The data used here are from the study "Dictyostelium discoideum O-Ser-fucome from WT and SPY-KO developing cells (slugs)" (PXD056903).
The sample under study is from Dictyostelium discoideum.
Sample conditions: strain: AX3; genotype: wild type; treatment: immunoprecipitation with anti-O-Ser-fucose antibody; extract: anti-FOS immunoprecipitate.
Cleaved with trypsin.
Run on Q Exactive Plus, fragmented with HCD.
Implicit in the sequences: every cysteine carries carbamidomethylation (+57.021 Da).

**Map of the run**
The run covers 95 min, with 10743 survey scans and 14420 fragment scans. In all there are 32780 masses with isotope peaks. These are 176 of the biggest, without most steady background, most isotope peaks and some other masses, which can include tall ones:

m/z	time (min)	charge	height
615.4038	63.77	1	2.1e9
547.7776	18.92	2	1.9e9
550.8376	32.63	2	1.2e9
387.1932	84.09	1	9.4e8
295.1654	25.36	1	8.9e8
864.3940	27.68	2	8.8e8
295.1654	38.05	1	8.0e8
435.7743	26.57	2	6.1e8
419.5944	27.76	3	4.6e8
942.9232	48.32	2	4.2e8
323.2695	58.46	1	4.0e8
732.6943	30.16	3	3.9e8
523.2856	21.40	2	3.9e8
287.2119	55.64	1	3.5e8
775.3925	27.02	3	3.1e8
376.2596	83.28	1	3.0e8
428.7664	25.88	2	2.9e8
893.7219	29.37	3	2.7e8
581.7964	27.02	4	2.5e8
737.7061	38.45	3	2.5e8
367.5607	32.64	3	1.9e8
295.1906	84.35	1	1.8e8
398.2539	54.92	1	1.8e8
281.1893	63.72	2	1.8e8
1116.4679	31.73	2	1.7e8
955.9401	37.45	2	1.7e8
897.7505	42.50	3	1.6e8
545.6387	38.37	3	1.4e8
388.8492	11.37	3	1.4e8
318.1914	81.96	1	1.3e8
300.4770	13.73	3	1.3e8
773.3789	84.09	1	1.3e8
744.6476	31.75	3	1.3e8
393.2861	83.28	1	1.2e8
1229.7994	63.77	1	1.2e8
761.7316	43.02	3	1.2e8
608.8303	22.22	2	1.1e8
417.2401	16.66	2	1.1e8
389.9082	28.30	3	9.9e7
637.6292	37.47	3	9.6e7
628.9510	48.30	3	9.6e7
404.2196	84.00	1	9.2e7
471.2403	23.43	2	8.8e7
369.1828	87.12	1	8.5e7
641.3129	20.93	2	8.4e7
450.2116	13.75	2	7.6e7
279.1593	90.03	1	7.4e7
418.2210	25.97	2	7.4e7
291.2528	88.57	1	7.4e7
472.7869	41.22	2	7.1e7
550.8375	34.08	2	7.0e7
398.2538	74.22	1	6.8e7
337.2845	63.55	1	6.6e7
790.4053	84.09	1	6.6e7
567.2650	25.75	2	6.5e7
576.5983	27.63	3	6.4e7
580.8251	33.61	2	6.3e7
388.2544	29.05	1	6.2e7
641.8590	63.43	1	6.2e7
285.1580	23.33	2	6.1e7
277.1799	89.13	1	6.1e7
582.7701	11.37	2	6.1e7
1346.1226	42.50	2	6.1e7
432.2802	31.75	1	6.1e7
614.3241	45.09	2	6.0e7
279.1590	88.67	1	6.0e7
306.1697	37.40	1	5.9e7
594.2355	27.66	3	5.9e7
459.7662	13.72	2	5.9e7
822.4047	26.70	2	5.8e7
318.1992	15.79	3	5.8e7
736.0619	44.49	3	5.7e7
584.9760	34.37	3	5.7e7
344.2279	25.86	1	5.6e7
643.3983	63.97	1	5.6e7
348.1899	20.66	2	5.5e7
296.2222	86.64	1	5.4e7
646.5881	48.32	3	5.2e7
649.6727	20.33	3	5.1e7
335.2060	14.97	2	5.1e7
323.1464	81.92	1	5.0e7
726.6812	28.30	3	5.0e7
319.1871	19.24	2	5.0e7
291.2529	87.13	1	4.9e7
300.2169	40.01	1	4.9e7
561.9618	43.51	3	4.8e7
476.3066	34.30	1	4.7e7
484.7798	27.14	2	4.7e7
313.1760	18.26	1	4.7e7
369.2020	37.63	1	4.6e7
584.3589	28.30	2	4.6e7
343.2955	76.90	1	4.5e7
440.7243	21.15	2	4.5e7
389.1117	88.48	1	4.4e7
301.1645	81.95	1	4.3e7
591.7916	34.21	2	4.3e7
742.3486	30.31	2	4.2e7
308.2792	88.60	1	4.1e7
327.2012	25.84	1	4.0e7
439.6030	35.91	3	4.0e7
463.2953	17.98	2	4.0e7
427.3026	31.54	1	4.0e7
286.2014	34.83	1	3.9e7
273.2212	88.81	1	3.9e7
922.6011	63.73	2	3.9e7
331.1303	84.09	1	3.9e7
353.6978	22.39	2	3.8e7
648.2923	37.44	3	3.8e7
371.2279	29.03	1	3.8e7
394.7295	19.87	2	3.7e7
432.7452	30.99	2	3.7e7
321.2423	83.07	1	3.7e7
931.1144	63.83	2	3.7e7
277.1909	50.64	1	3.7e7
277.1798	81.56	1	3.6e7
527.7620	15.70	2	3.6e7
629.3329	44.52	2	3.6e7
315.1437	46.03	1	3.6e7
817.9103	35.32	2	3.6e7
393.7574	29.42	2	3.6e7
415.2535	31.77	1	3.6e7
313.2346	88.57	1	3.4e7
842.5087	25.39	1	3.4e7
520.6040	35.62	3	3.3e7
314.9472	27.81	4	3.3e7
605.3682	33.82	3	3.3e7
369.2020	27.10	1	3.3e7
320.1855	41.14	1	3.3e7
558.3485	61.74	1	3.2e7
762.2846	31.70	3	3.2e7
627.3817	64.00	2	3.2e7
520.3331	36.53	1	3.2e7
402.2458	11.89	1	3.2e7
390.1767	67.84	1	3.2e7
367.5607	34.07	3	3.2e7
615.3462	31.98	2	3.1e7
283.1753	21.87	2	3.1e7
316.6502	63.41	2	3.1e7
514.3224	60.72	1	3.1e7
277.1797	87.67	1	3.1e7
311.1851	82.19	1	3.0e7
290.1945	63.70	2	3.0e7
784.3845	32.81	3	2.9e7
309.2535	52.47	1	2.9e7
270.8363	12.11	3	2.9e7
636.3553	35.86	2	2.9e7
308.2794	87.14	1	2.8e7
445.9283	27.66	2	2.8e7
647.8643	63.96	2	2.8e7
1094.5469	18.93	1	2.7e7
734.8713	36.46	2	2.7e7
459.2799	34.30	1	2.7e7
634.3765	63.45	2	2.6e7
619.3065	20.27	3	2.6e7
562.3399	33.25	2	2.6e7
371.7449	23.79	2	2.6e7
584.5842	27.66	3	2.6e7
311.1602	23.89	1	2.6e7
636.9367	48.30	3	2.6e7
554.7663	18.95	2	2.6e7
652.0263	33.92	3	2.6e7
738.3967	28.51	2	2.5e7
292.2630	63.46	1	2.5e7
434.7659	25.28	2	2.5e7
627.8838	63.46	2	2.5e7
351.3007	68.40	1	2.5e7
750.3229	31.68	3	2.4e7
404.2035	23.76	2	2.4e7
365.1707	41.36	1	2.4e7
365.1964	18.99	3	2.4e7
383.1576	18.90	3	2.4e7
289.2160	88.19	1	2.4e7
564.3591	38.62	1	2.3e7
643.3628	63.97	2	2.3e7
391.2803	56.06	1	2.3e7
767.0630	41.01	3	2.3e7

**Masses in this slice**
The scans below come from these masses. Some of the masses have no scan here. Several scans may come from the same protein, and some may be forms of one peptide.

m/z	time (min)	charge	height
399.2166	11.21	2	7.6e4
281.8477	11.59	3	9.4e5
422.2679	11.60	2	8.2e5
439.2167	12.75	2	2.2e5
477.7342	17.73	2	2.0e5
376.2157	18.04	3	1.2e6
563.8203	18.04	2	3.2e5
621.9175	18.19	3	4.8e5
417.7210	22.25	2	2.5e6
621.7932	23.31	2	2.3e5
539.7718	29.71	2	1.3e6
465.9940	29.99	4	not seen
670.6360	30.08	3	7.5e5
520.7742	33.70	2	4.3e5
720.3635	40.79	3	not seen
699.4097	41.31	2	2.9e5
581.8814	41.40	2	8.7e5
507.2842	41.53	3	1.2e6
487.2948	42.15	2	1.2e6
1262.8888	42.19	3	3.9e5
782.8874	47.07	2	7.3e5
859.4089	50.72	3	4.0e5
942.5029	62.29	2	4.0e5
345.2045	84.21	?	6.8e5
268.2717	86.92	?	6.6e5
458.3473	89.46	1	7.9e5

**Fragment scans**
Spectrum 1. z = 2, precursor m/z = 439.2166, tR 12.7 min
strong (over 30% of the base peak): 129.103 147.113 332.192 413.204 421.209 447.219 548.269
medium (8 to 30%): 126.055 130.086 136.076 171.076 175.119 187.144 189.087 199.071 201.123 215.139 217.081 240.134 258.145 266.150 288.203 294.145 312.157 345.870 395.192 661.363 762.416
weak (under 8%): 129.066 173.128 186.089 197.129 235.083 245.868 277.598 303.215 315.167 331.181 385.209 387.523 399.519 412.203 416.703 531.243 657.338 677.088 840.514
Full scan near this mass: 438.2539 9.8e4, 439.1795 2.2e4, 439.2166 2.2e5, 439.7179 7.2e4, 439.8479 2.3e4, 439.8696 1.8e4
Labelled peaks:
y1 147.113
y3 332.192
y4 447.219
y5 548.269
y6 661.363
y6^2+ 331.181
b2 217.081
y1-H2O 129.103
y1-NH3 130.086
y2-NH3 258.145
y3-NH3 315.167
y5-NH3 531.243
b2-H2O 199.071
b3-H2O 312.157
b4-H2O 413.204
a2 189.087
int SL-CO 173.128
int GQ 186.089
int LT-CO 187.144
int LT-H2O 197.129
int SL 201.123
int LT 215.139
Proposed peptide: ESLTDGQK [highly likely]

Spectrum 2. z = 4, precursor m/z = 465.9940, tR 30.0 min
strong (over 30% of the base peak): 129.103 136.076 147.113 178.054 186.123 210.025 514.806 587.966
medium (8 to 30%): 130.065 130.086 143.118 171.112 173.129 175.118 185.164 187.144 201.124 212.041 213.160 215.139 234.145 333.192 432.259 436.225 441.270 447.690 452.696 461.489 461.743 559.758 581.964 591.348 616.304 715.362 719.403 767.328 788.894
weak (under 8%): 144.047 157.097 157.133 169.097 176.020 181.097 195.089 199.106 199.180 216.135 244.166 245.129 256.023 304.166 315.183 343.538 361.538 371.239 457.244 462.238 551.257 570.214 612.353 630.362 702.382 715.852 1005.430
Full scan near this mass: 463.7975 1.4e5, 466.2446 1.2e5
Labelled peaks:
y1 147.113
y2 234.145
y4 436.225
y5 551.257
y7 767.328
y8^2+ 452.696
y9 1005.430
y10^2+ 559.758
y11^2+ 616.304
y13^2+ 715.362
y14^2+ 788.894
y16^3+ 587.966
b2 157.097
b4 432.259
b6 630.362
b11^2+ 591.348
y1-NH3 130.086
y2-H2O 216.135
b6-H2O 612.353
a2 129.103
prec-H2O^4+ 461.489
prec-NH3^4+ 461.743
int PT-CO 171.112
int PT-H2O 181.097
int GK 186.123
int TL-CO 187.144
int PT 199.106
int TL 215.139
int FP 245.129
int GKF 333.192
Proposed peptide: VGKFPTLLTHSEDMASK [almost certain]

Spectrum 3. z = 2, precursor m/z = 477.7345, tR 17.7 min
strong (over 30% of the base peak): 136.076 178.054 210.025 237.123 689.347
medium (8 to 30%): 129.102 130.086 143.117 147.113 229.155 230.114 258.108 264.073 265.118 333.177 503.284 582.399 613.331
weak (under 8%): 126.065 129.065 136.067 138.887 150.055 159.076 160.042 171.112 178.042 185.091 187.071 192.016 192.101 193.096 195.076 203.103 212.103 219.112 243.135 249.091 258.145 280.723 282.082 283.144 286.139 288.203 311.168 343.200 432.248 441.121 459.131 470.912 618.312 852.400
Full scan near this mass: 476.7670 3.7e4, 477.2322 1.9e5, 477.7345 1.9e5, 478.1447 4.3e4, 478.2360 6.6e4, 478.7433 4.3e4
Labelled peaks:
y1 147.113
y3 333.177
y4 432.248
y5 503.284
y6 618.312
y7 689.347
b2 265.118
y1-H2O 129.102
y1-NH3 130.086
y2-H2O 258.145
a2 237.123
int AV-CO 143.117
int AD-CO 159.076
int AV 171.112
int AD 187.071
int ADA 258.108
int DAV 286.139
immonium Y 136.076
Proposed peptide: TYADAVGEK isolated at M+1 [almost certain]

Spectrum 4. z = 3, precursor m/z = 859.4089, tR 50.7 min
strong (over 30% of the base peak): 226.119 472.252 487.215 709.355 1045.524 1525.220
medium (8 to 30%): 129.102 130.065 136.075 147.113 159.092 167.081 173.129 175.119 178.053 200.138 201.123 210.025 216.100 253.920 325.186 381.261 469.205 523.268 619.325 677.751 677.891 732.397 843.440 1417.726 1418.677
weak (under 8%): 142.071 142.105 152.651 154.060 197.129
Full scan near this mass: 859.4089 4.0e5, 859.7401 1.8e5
Labelled peaks:
y1 147.113
y5 472.252
y6 619.325
y7 732.397
y10 1045.524
y10^2+ 523.268
b5 487.215
y1-H2O 129.102
y8-H2O 843.440
b5-H2O 469.205
int PV 197.129
int NLP 325.186
immonium W 159.092
Proposed peptide: DGSNLPVQTWSSCVPSELFGPNGK [highly likely]

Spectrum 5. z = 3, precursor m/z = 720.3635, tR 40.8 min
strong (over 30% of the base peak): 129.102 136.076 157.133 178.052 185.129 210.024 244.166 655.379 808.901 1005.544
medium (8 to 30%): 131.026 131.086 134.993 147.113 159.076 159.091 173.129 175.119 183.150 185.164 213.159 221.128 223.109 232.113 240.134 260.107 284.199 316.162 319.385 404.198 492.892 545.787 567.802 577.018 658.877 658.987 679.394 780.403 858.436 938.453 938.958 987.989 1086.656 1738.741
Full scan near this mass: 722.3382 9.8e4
Labelled peaks:
y1 147.113
y2 244.166
y3 404.198
y14^2+ 808.901
y15^2+ 858.436
y16^2+ 938.453
y17^2+ 987.989
b2 185.129
b3 284.199
y1-H2O 129.102
a2 157.133
y16^2+ M+1 938.958
Proposed peptide: IAVCVGTVVDDERLLDCPK [highly likely]

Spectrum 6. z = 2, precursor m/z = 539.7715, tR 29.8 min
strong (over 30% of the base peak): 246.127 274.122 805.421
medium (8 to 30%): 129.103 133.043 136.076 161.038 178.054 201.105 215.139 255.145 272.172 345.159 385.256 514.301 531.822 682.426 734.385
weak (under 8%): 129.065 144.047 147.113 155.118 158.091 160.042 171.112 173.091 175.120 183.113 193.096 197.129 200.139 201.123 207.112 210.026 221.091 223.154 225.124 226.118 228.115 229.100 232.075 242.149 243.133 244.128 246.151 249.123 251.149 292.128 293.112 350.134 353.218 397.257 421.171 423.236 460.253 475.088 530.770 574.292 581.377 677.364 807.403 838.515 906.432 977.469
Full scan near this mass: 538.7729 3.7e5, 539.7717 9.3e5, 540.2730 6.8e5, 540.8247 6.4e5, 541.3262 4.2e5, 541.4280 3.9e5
Labelled peaks:
y1 175.120
y2 272.172
y3 385.256
y4 514.301
y5 677.364
y6 734.385
y7 805.421
b2 274.122
b3 345.159
y1-NH3 158.091
y2-NH3 255.145
a1 133.043
a2 246.127
prec-H2O^2+ 530.770
int AG 129.065
int GY-CO 193.096
int EI-CO 215.139
int GY 221.091
int EI-H2O 225.124
int IAG 242.149
int EI 243.133
int AGY 292.128
int YE 293.112
int GYE 350.134
int AGYE 421.171
immonium Y 136.076
Proposed peptide: CIAGYEIPR [almost certain]

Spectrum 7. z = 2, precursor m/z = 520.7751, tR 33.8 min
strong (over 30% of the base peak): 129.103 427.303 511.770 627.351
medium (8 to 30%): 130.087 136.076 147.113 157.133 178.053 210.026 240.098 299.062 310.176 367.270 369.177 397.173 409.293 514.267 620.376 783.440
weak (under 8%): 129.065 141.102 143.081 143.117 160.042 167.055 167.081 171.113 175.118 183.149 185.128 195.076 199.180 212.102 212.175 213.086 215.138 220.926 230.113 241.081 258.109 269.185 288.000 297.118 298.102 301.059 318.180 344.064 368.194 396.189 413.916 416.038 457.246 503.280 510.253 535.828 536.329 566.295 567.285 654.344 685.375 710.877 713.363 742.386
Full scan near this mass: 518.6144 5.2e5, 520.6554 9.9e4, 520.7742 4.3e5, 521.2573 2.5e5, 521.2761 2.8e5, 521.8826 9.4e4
Labelled peaks:
y1 147.113
y2 310.176
y3 457.246
y4 514.267
y5 627.351
y7 783.440
b2 258.109
y1-H2O 129.103
y1-NH3 130.087
b2-H2O 240.098
b2-NH3 241.081
b3-H2O 297.118
b3-NH3 298.102
b4-H2O 396.189
b4-NH3 397.173
b5-NH3 510.253
b6-H2O 566.295
b7-H2O 713.363
a2 230.113
prec-H2O^2+ 511.770
int LG-CO 143.117
int LG 171.113
int LGF 318.180
immonium Y 136.076
Proposed peptide: QEGVLGFYK [almost certain]

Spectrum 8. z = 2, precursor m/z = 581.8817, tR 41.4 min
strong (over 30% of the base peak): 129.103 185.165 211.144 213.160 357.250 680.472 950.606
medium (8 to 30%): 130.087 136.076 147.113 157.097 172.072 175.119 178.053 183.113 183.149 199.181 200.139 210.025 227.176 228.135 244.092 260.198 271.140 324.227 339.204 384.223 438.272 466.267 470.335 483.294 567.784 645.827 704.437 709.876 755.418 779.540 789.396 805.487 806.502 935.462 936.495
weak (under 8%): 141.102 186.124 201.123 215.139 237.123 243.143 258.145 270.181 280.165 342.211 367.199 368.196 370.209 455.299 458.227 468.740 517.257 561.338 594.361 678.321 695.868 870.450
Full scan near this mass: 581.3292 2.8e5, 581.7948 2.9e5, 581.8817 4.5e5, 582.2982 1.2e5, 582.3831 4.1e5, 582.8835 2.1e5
Labelled peaks:
y1 147.113
y2 260.198
y3 357.250
y4 470.335
y6 680.472
y7 779.540
y9 950.606
b2 213.160
b3 270.181
b4 384.223
b5 483.294
y1-H2O 129.103
y1-NH3 130.087
b4-NH3 367.199
b5-NH3 466.267
a2 185.165
a5 455.299
int VG 157.097
int GN 172.072
int PI-CO 183.149
int IL-CO 199.181
int PI 211.144
int IL 227.176
int VGN 271.140
int PIL 324.227
int GNVP 368.196
int VGNV 370.209
Proposed peptide: LVGNVPILPLK [almost certain]

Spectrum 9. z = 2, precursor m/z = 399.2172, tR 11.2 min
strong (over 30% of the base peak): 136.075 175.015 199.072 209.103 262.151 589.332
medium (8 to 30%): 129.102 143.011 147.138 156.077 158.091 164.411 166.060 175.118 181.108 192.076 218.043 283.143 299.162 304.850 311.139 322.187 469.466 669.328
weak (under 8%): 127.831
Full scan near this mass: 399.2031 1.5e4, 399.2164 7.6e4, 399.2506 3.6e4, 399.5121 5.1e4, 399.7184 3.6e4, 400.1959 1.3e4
Labelled peaks:
y1 175.118
y2 262.151
y5 589.332
b2 209.103
b3 322.187
y1-NH3 158.091
a2 181.108
Proposed peptide: AHLVDSR [more likely than not]

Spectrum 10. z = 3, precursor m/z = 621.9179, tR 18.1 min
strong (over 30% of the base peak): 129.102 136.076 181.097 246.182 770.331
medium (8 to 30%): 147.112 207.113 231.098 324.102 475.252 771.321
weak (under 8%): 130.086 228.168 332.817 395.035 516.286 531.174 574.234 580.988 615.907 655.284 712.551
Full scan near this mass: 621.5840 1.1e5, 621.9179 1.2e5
Labelled peaks:
y1 147.112
y2 246.182
y5 475.252
y12^2+ 655.284
y14^2+ 770.331
b2 324.102
y1-H2O 129.102
y1-NH3 130.086
prec-NH3^3+ 615.907
int TE 231.098
immonium Y 136.076
Proposed peptide: YCTEMKDNCGEGGDVK isolated at M+1 [highly likely]

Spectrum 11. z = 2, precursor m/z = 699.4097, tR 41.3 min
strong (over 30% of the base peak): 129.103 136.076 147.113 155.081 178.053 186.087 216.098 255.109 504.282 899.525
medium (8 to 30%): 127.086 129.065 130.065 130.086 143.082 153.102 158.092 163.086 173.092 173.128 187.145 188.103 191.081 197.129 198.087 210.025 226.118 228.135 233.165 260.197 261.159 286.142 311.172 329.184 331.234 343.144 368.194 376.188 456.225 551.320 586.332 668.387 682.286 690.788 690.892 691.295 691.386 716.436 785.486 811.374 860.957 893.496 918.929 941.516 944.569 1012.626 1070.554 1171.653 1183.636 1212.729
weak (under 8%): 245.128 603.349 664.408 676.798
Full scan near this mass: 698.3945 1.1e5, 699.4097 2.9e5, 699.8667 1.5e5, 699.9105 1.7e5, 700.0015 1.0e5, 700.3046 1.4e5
Labelled peaks:
y1 147.113
y2 260.197
y3 331.234
y7 785.486
y8 899.525
y11 1212.729
b2 186.087
y1-H2O 129.103
y1-NH3 130.086
b3-H2O 255.109
b4-H2O 368.194
a2 158.092
prec-NH3^2+ 690.892
Proposed peptide: NASLINNINLAIK [almost certain]
Likely co-fragmented peptide: NTLENYIYQIK (2+, m/z 699.87): b2 216.098, b3 329.184, y4 551.320, y8 1070.554, y9 1183.636

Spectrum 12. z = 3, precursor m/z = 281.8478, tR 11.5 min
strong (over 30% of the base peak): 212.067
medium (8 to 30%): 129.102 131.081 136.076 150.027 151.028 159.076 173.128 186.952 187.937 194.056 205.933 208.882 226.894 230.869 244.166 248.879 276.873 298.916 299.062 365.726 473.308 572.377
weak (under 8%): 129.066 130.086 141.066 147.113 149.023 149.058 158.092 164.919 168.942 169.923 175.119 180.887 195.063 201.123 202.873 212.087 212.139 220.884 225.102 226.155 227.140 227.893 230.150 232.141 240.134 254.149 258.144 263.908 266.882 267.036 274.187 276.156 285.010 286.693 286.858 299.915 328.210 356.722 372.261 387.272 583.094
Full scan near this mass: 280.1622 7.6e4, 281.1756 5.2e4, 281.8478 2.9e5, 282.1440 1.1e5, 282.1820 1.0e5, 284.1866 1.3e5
Labelled peaks:
y1 147.113
y2 244.166
y3 372.261
y4 473.308
y5 572.377
y5^2+ 286.693
y7^2+ 365.726
y1-H2O 129.102
y1-NH3 130.086
y2-H2O 226.155
y2-NH3 227.140
y6-H2O^2+ 328.210
y7-H2O^2+ 356.722
b3-H2O 254.149
Proposed peptide: IGTVTKPK [almost certain]

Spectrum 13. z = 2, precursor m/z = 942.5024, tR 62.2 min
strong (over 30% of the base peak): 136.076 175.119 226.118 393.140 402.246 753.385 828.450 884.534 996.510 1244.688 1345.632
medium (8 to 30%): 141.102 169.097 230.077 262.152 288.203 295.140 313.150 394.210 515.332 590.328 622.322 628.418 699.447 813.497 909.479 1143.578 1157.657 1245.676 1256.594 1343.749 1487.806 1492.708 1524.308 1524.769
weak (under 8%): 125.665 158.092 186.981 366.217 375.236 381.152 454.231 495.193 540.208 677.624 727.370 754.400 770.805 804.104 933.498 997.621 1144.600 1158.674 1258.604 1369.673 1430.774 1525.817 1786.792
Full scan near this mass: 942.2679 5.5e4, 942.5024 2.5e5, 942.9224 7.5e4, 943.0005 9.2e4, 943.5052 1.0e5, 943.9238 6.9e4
Labelled peaks:
y1 175.119
y2 288.203
y3 402.246
y4 515.332
y5 628.418
y6 699.447
y7 813.497
y8 884.534
y9 997.621
y10 1157.657
y11 1244.688
y12 1343.749
y13 1430.774
y14 1487.806
y16^2+ 828.450
b5 454.231
b8 727.370
b13 1256.594
b14 1369.673
y1-NH3 158.092
b7-H2O 622.322
prec-H2O^2+ 933.498
int PA-CO 141.102
int PA 169.097
int PAG 226.118
int PAGS 313.150
Proposed peptide: [Acetyl]-SVPAGSVSCLANALLNLR [almost certain]
Likely co-fragmented peptide: NDYFSDFSGVYSQISR (2+, m/z 942.92): b2 230.077, y2 262.152, y3 375.236, b3 393.140, b4 540.208, y5 590.328, y8 909.479, y9 996.510, y10 1143.578, y11 1258.604, y13 1492.708

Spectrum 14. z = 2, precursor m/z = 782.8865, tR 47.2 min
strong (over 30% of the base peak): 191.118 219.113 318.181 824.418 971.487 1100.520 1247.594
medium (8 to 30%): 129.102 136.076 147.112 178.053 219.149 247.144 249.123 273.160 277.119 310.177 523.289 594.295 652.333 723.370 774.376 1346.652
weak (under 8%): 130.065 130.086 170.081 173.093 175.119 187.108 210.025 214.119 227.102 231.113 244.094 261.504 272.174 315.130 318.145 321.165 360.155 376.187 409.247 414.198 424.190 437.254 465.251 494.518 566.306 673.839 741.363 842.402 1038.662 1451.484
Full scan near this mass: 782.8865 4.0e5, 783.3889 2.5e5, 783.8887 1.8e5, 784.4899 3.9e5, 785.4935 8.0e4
Labelled peaks:
y1 147.112
y2 310.177
y3 409.247
y4 523.289
y5 652.333
y6 723.370
y7 824.418
y8 971.487
y9 1100.520
y10 1247.594
y11 1346.652
y11^2+ 673.839
b2 219.113
b3 318.181
b4 465.251
b5 594.295
b6 741.363
b7 842.402
y1-H2O 129.102
y1-NH3 130.086
a2 191.118
a4 437.254
prec-NH3^2+ 774.376
int TA 173.093
int NV 214.119
int VF-CO 219.149
int FT-H2O 231.113
int EN 244.094
int VF 247.144
int FT 249.123
int FE 277.119
int AEN 315.130
int VFE 376.187
int AENV 414.198
int FEF 424.190
immonium Y 136.076
Proposed peptide: FAVFEFTAENVYK [almost certain]

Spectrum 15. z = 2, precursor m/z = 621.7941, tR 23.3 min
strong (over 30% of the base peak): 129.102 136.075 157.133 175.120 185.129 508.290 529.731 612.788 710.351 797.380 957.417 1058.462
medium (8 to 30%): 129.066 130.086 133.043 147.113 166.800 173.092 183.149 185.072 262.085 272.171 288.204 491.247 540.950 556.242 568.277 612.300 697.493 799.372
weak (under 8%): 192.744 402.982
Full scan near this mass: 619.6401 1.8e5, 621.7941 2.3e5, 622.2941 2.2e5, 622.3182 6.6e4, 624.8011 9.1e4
Labelled peaks:
y1 175.120
y2 288.204
y4 508.290
y6 710.351
y7 797.380
y8 957.417
y9 1058.462
y9^2+ 529.731
b2 185.129
y10-H2O^2+ 556.242
a2 157.133
prec-H2O^2+ 612.788
int AT 173.092
int TC 262.085
immonium C(cam) 133.043
immonium Y 136.075
Proposed peptide: LATCSSDGYIR [almost certain]

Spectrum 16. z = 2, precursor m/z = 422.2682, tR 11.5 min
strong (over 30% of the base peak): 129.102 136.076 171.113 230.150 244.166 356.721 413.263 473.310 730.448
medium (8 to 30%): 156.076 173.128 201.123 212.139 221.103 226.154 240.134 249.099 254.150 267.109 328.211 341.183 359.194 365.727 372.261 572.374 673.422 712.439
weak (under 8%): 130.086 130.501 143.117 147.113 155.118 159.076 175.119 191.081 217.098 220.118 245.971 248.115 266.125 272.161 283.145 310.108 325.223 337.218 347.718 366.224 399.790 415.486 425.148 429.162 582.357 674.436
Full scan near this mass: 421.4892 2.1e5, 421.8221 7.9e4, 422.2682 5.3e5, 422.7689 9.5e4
The same neutral mass as scan 12, in a different charge state and at about the same time. Shared peaks include that scan's y1, y2, y3, y4, y5 and y7^2+.
Labelled peaks:
y1 147.113
y2 244.166
y3 372.261
y4 473.310
y5 572.374
y6 673.422
y6^2+ 337.218
y7 730.448
y7^2+ 365.727
b2 171.113
b3 272.161
y1-H2O 129.102
y1-NH3 130.086
y2-H2O 226.154
y6-H2O^2+ 328.211
y7-H2O 712.439
y7-H2O^2+ 356.721
b3-H2O 254.150
b6-H2O 582.357
a2 143.117
prec-H2O^2+ 413.263
int GT 159.076
int TV-CO 173.128
int TV 201.123
int TK-H2O 212.139
int TK 230.150
int GTVT 359.194
Proposed peptide: IGTVTKPK [almost certain]

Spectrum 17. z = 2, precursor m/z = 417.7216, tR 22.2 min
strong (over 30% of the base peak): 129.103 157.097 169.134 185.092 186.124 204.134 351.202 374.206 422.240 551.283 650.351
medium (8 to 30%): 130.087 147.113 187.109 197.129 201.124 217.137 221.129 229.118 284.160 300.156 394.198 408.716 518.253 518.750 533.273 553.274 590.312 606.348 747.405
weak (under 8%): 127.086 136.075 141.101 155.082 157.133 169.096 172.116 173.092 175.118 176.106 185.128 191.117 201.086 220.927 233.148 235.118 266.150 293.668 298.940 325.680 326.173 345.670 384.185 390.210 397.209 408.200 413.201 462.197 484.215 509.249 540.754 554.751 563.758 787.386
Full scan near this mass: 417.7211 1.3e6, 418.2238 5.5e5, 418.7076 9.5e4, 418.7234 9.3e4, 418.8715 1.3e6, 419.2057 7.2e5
Labelled peaks:
y1 147.113
y2 204.134
y3 351.202
y4 422.240
y5 551.283
y6 650.351
y6^2+ 325.680
y7 747.405
y7^2+ 374.206
b2 185.092
b3 284.160
b4 413.201
y1-H2O 129.103
y1-NH3 130.087
y2-H2O 186.124
y2-NH3 187.109
y5-H2O 533.273
b3-H2O 266.150
a2 157.097
prec-H2O^2+ 408.716
int PV-CO 169.134
int EA-CO 173.092
int PV 197.129
int EA 201.086
int VE-CO 201.124
int VE 229.118
int VEA 300.156
int PVE 326.173
int PVEA 397.209
Proposed peptide: SPVEAFGK [almost certain]

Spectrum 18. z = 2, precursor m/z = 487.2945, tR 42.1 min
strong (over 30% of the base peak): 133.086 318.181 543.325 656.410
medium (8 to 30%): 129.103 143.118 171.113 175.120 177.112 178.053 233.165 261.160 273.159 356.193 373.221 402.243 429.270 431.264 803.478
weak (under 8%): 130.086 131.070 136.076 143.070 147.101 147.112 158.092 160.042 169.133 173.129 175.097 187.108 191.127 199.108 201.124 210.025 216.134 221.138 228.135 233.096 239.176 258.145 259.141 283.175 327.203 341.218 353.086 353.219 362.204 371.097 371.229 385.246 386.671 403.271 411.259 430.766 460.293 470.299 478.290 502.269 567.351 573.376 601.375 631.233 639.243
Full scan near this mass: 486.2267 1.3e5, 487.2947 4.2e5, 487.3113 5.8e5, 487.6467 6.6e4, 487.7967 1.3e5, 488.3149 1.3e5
Labelled peaks:
y1 175.120
y3 373.221
y5 543.325
y6 656.410
y7 803.478
y7^2+ 402.243
b2 171.113
b3 318.181
b4 431.264
b6 601.375
y1-NH3 158.092
y2-NH3 259.141
y3-NH3 356.193
a2 143.118
a4 403.271
a6 573.376
prec-H2O^2+ 478.290
int PT 199.108
int LF-CO 233.165
int LF 261.160
Proposed peptide: GLFLGLPTR [almost certain]

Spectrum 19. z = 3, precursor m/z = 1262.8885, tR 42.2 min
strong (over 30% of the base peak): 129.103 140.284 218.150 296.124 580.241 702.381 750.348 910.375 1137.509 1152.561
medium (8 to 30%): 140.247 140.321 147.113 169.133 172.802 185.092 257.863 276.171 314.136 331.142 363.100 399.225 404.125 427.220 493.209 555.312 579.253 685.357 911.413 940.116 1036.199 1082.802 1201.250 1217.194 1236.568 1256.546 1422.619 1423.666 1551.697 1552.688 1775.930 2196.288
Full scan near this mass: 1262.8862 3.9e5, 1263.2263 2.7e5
Labelled peaks:
y1 147.113
y2 218.150
y4 493.209
y5 580.241
y7 750.348
y8 910.375
y10 1137.509
y11 1236.568
y13 1551.697
y16^2+ 911.413
b2 276.171
b6 702.381
y1-H2O 129.103
b6-NH3 685.357
int PSE-H2O 296.124
int PSE 314.136
int LCG 331.142
int SCD 363.100
int NCE 404.125
int PSEI 427.220
y13 M+1 1552.688
Proposed peptide: FKPSEIPNSSNCPTNCENGVEWVNLCGLSCDAK isolated at M+3 [about even] / FKPSEIPNSSNCPTNCEN[Deamidated]GVEWVNLCGLSCDAK isolated at M+2 [less likely] / FKPSEIPNSSN[Deamidated]CPTNCENGVEWVNLCGLSCDAK isolated at M+2 [less likely] / FKPSEIPNSSNCPTN[Deamidated]CENGVEWVNLCGLSCDAK isolated at M+2 [less likely]

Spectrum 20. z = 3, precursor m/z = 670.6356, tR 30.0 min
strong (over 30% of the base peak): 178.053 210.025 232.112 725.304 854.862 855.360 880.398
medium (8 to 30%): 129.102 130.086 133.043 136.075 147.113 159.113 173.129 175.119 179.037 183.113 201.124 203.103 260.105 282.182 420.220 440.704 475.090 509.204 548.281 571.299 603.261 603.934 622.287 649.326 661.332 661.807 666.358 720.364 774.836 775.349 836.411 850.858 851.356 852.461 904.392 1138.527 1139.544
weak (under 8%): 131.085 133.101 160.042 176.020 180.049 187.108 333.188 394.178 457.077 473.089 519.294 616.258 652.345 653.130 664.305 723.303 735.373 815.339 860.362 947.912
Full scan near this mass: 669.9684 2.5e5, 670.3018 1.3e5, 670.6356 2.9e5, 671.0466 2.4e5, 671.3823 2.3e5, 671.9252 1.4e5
Labelled peaks:
y1 147.113
y6 723.303
y7 860.362
y10^2+ 616.258
y12^2+ 725.304
y13^2+ 774.836
y14^2+ 854.862
y15^2+ 904.392
y15^3+ 603.261
y16^2+ 947.912
b2 201.124
y1-H2O 129.102
y1-NH3 130.086
b2-H2O 183.113
b3-H2O 282.182
a2 173.129
prec-NH3^3+ 664.305
immonium C(cam) 133.043
y14^2+ M+1 855.360
Proposed peptide: LSVCVFADQQHCDEATK isolated at M+2 [almost certain]

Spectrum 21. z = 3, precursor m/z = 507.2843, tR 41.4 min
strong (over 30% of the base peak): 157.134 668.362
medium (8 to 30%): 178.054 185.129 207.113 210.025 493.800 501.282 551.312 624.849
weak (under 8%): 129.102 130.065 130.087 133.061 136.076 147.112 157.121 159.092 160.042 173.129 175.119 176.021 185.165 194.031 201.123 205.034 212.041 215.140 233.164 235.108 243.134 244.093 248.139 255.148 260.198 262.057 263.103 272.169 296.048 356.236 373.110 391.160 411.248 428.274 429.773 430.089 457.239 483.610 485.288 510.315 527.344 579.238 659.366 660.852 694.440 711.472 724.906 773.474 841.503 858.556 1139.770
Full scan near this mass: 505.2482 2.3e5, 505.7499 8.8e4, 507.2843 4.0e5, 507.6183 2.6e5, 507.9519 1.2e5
Labelled peaks:
y1 175.119
y2 272.169
y3 428.274
y4 527.344
y6 711.472
y6^2+ 356.236
y7^2+ 429.773
y8^2+ 493.800
y9^2+ 551.312
y11^2+ 668.362
y12^2+ 724.906
y12^3+ 483.610
b2 185.129
b11^2+ 624.849
y2-NH3 255.148
y3-NH3 411.248
y4-NH3 510.315
y6-NH3 694.440
y7-NH3 841.503
y8-NH3^2+ 485.288
y11-H2O^2+ 659.366
a2 157.134
prec-H2O^3+ 501.282
int LS-CO 173.129
int LS 201.123
int SF-CO 207.113
int SF 235.108
int DQ 244.093
int FD 263.103
int FDQ 391.160
Proposed peptide: ALSFDQFALVRPR [almost certain]

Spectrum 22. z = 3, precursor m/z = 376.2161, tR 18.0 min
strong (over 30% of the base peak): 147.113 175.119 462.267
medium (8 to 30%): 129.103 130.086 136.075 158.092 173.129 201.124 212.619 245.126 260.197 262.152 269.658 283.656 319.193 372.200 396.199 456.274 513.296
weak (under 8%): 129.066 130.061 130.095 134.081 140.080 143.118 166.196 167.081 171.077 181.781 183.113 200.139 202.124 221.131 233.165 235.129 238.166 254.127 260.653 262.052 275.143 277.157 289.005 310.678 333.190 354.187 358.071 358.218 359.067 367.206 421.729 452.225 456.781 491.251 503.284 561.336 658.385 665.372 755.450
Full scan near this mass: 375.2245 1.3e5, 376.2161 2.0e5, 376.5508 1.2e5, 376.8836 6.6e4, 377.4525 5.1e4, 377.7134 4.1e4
Labelled peaks:
y1 175.119
y2 262.152
y4 462.267
y5 561.336
y6 658.385
y8^2+ 456.274
y9^2+ 513.296
b3 372.200
b4^2+ 235.129
b5^2+ 283.656
b6 665.372
b6^2+ 333.190
y1-NH3 158.092
y2-NH3 245.126
b3-H2O 354.187
b4-NH3 452.225
b5-NH3^2+ 275.143
int SI-CO 173.129
int SI-H2O 183.113
int SI 201.124
Proposed peptide: TNRPPVSISR [almost certain]

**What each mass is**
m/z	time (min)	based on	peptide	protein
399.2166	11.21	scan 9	AHLVDSR (uncertain)	Uncharacterized protein (Q86K39), if the peptide is right
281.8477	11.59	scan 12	IGTVTKPK	rpl10a
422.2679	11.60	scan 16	IGTVTKPK	rpl10a
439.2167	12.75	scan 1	ESLTDGQK	mcfN
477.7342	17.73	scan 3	TYADAVGEK isolated at M+1	mcfN
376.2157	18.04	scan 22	TNRPPVSISR	rpl18
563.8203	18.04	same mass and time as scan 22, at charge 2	TNRPPVSISR	rpl18
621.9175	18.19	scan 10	YCTEMKDNCGEGGDVK isolated at M+1	cotA
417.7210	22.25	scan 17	SPVEAFGK	mcfN
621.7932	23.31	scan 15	LATCSSDGYIR	Uncharacterized protein (Q86K39)
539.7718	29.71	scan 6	CIAGYEIPR	cotA
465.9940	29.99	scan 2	VGKFPTLLTHSEDMASK	rpl10a
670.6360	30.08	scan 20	LSVCVFADQQHCDEATK isolated at M+2	rpl10a
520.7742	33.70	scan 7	QEGVLGFYK	mcfN
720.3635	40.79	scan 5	IAVCVGTVVDDERLLDCPK	rpl18
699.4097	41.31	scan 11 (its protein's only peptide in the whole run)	NASLINNINLAIK	atp8 (rests on one peptide)
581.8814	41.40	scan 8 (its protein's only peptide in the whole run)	LVGNVPILPLK	arcC (rests on one peptide)
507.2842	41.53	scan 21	ALSFDQFALVRPR	rpl18
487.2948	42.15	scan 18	GLFLGLPTR	mcfN
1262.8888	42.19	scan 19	FKPSEIPNSSNCPTNCENGVEWVNLCGLSCDAK isolated at M+3 (uncertain)	cotA
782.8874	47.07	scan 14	FAVFEFTAENVYK	mcfN
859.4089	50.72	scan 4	DGSNLPVQTWSSCVPSELFGPNGK	cotA
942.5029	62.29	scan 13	[Acetyl]-SVPAGSVSCLANALLNLR	dscE
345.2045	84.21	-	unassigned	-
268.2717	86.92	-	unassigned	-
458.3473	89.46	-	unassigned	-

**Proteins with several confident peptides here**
- Scans 1, 3, 7, 14, 17 and 18: 6 peptides of Mitochondrial substrate carrier family protein N (mcfN, Q54BF6). These scans cover residues 92-100, 143-150, 154-162, 179-191, 201-208 and 261-269 of its 298 residues.
- Scans 2, 12, 16 and 20: 3 peptides of Large ribosomal subunit protein uL1 (rpl10a, Q86L05). These scans cover residues 54-78 and 131-147 of its 217 residues.
- Scans 4, 6, 10 and 19: 4 peptides of Spore coat protein SP96 (cotA, P14328). These scans cover residues 50-65, 69-125 and 288-296 of its 600 residues.
- Scans 5, 21 and 22: 3 peptides of Large ribosomal subunit protein eL18 (rpl18, Q54VZ4). These scans cover residues 56-65, 78-96 and 119-131 of its 181 residues.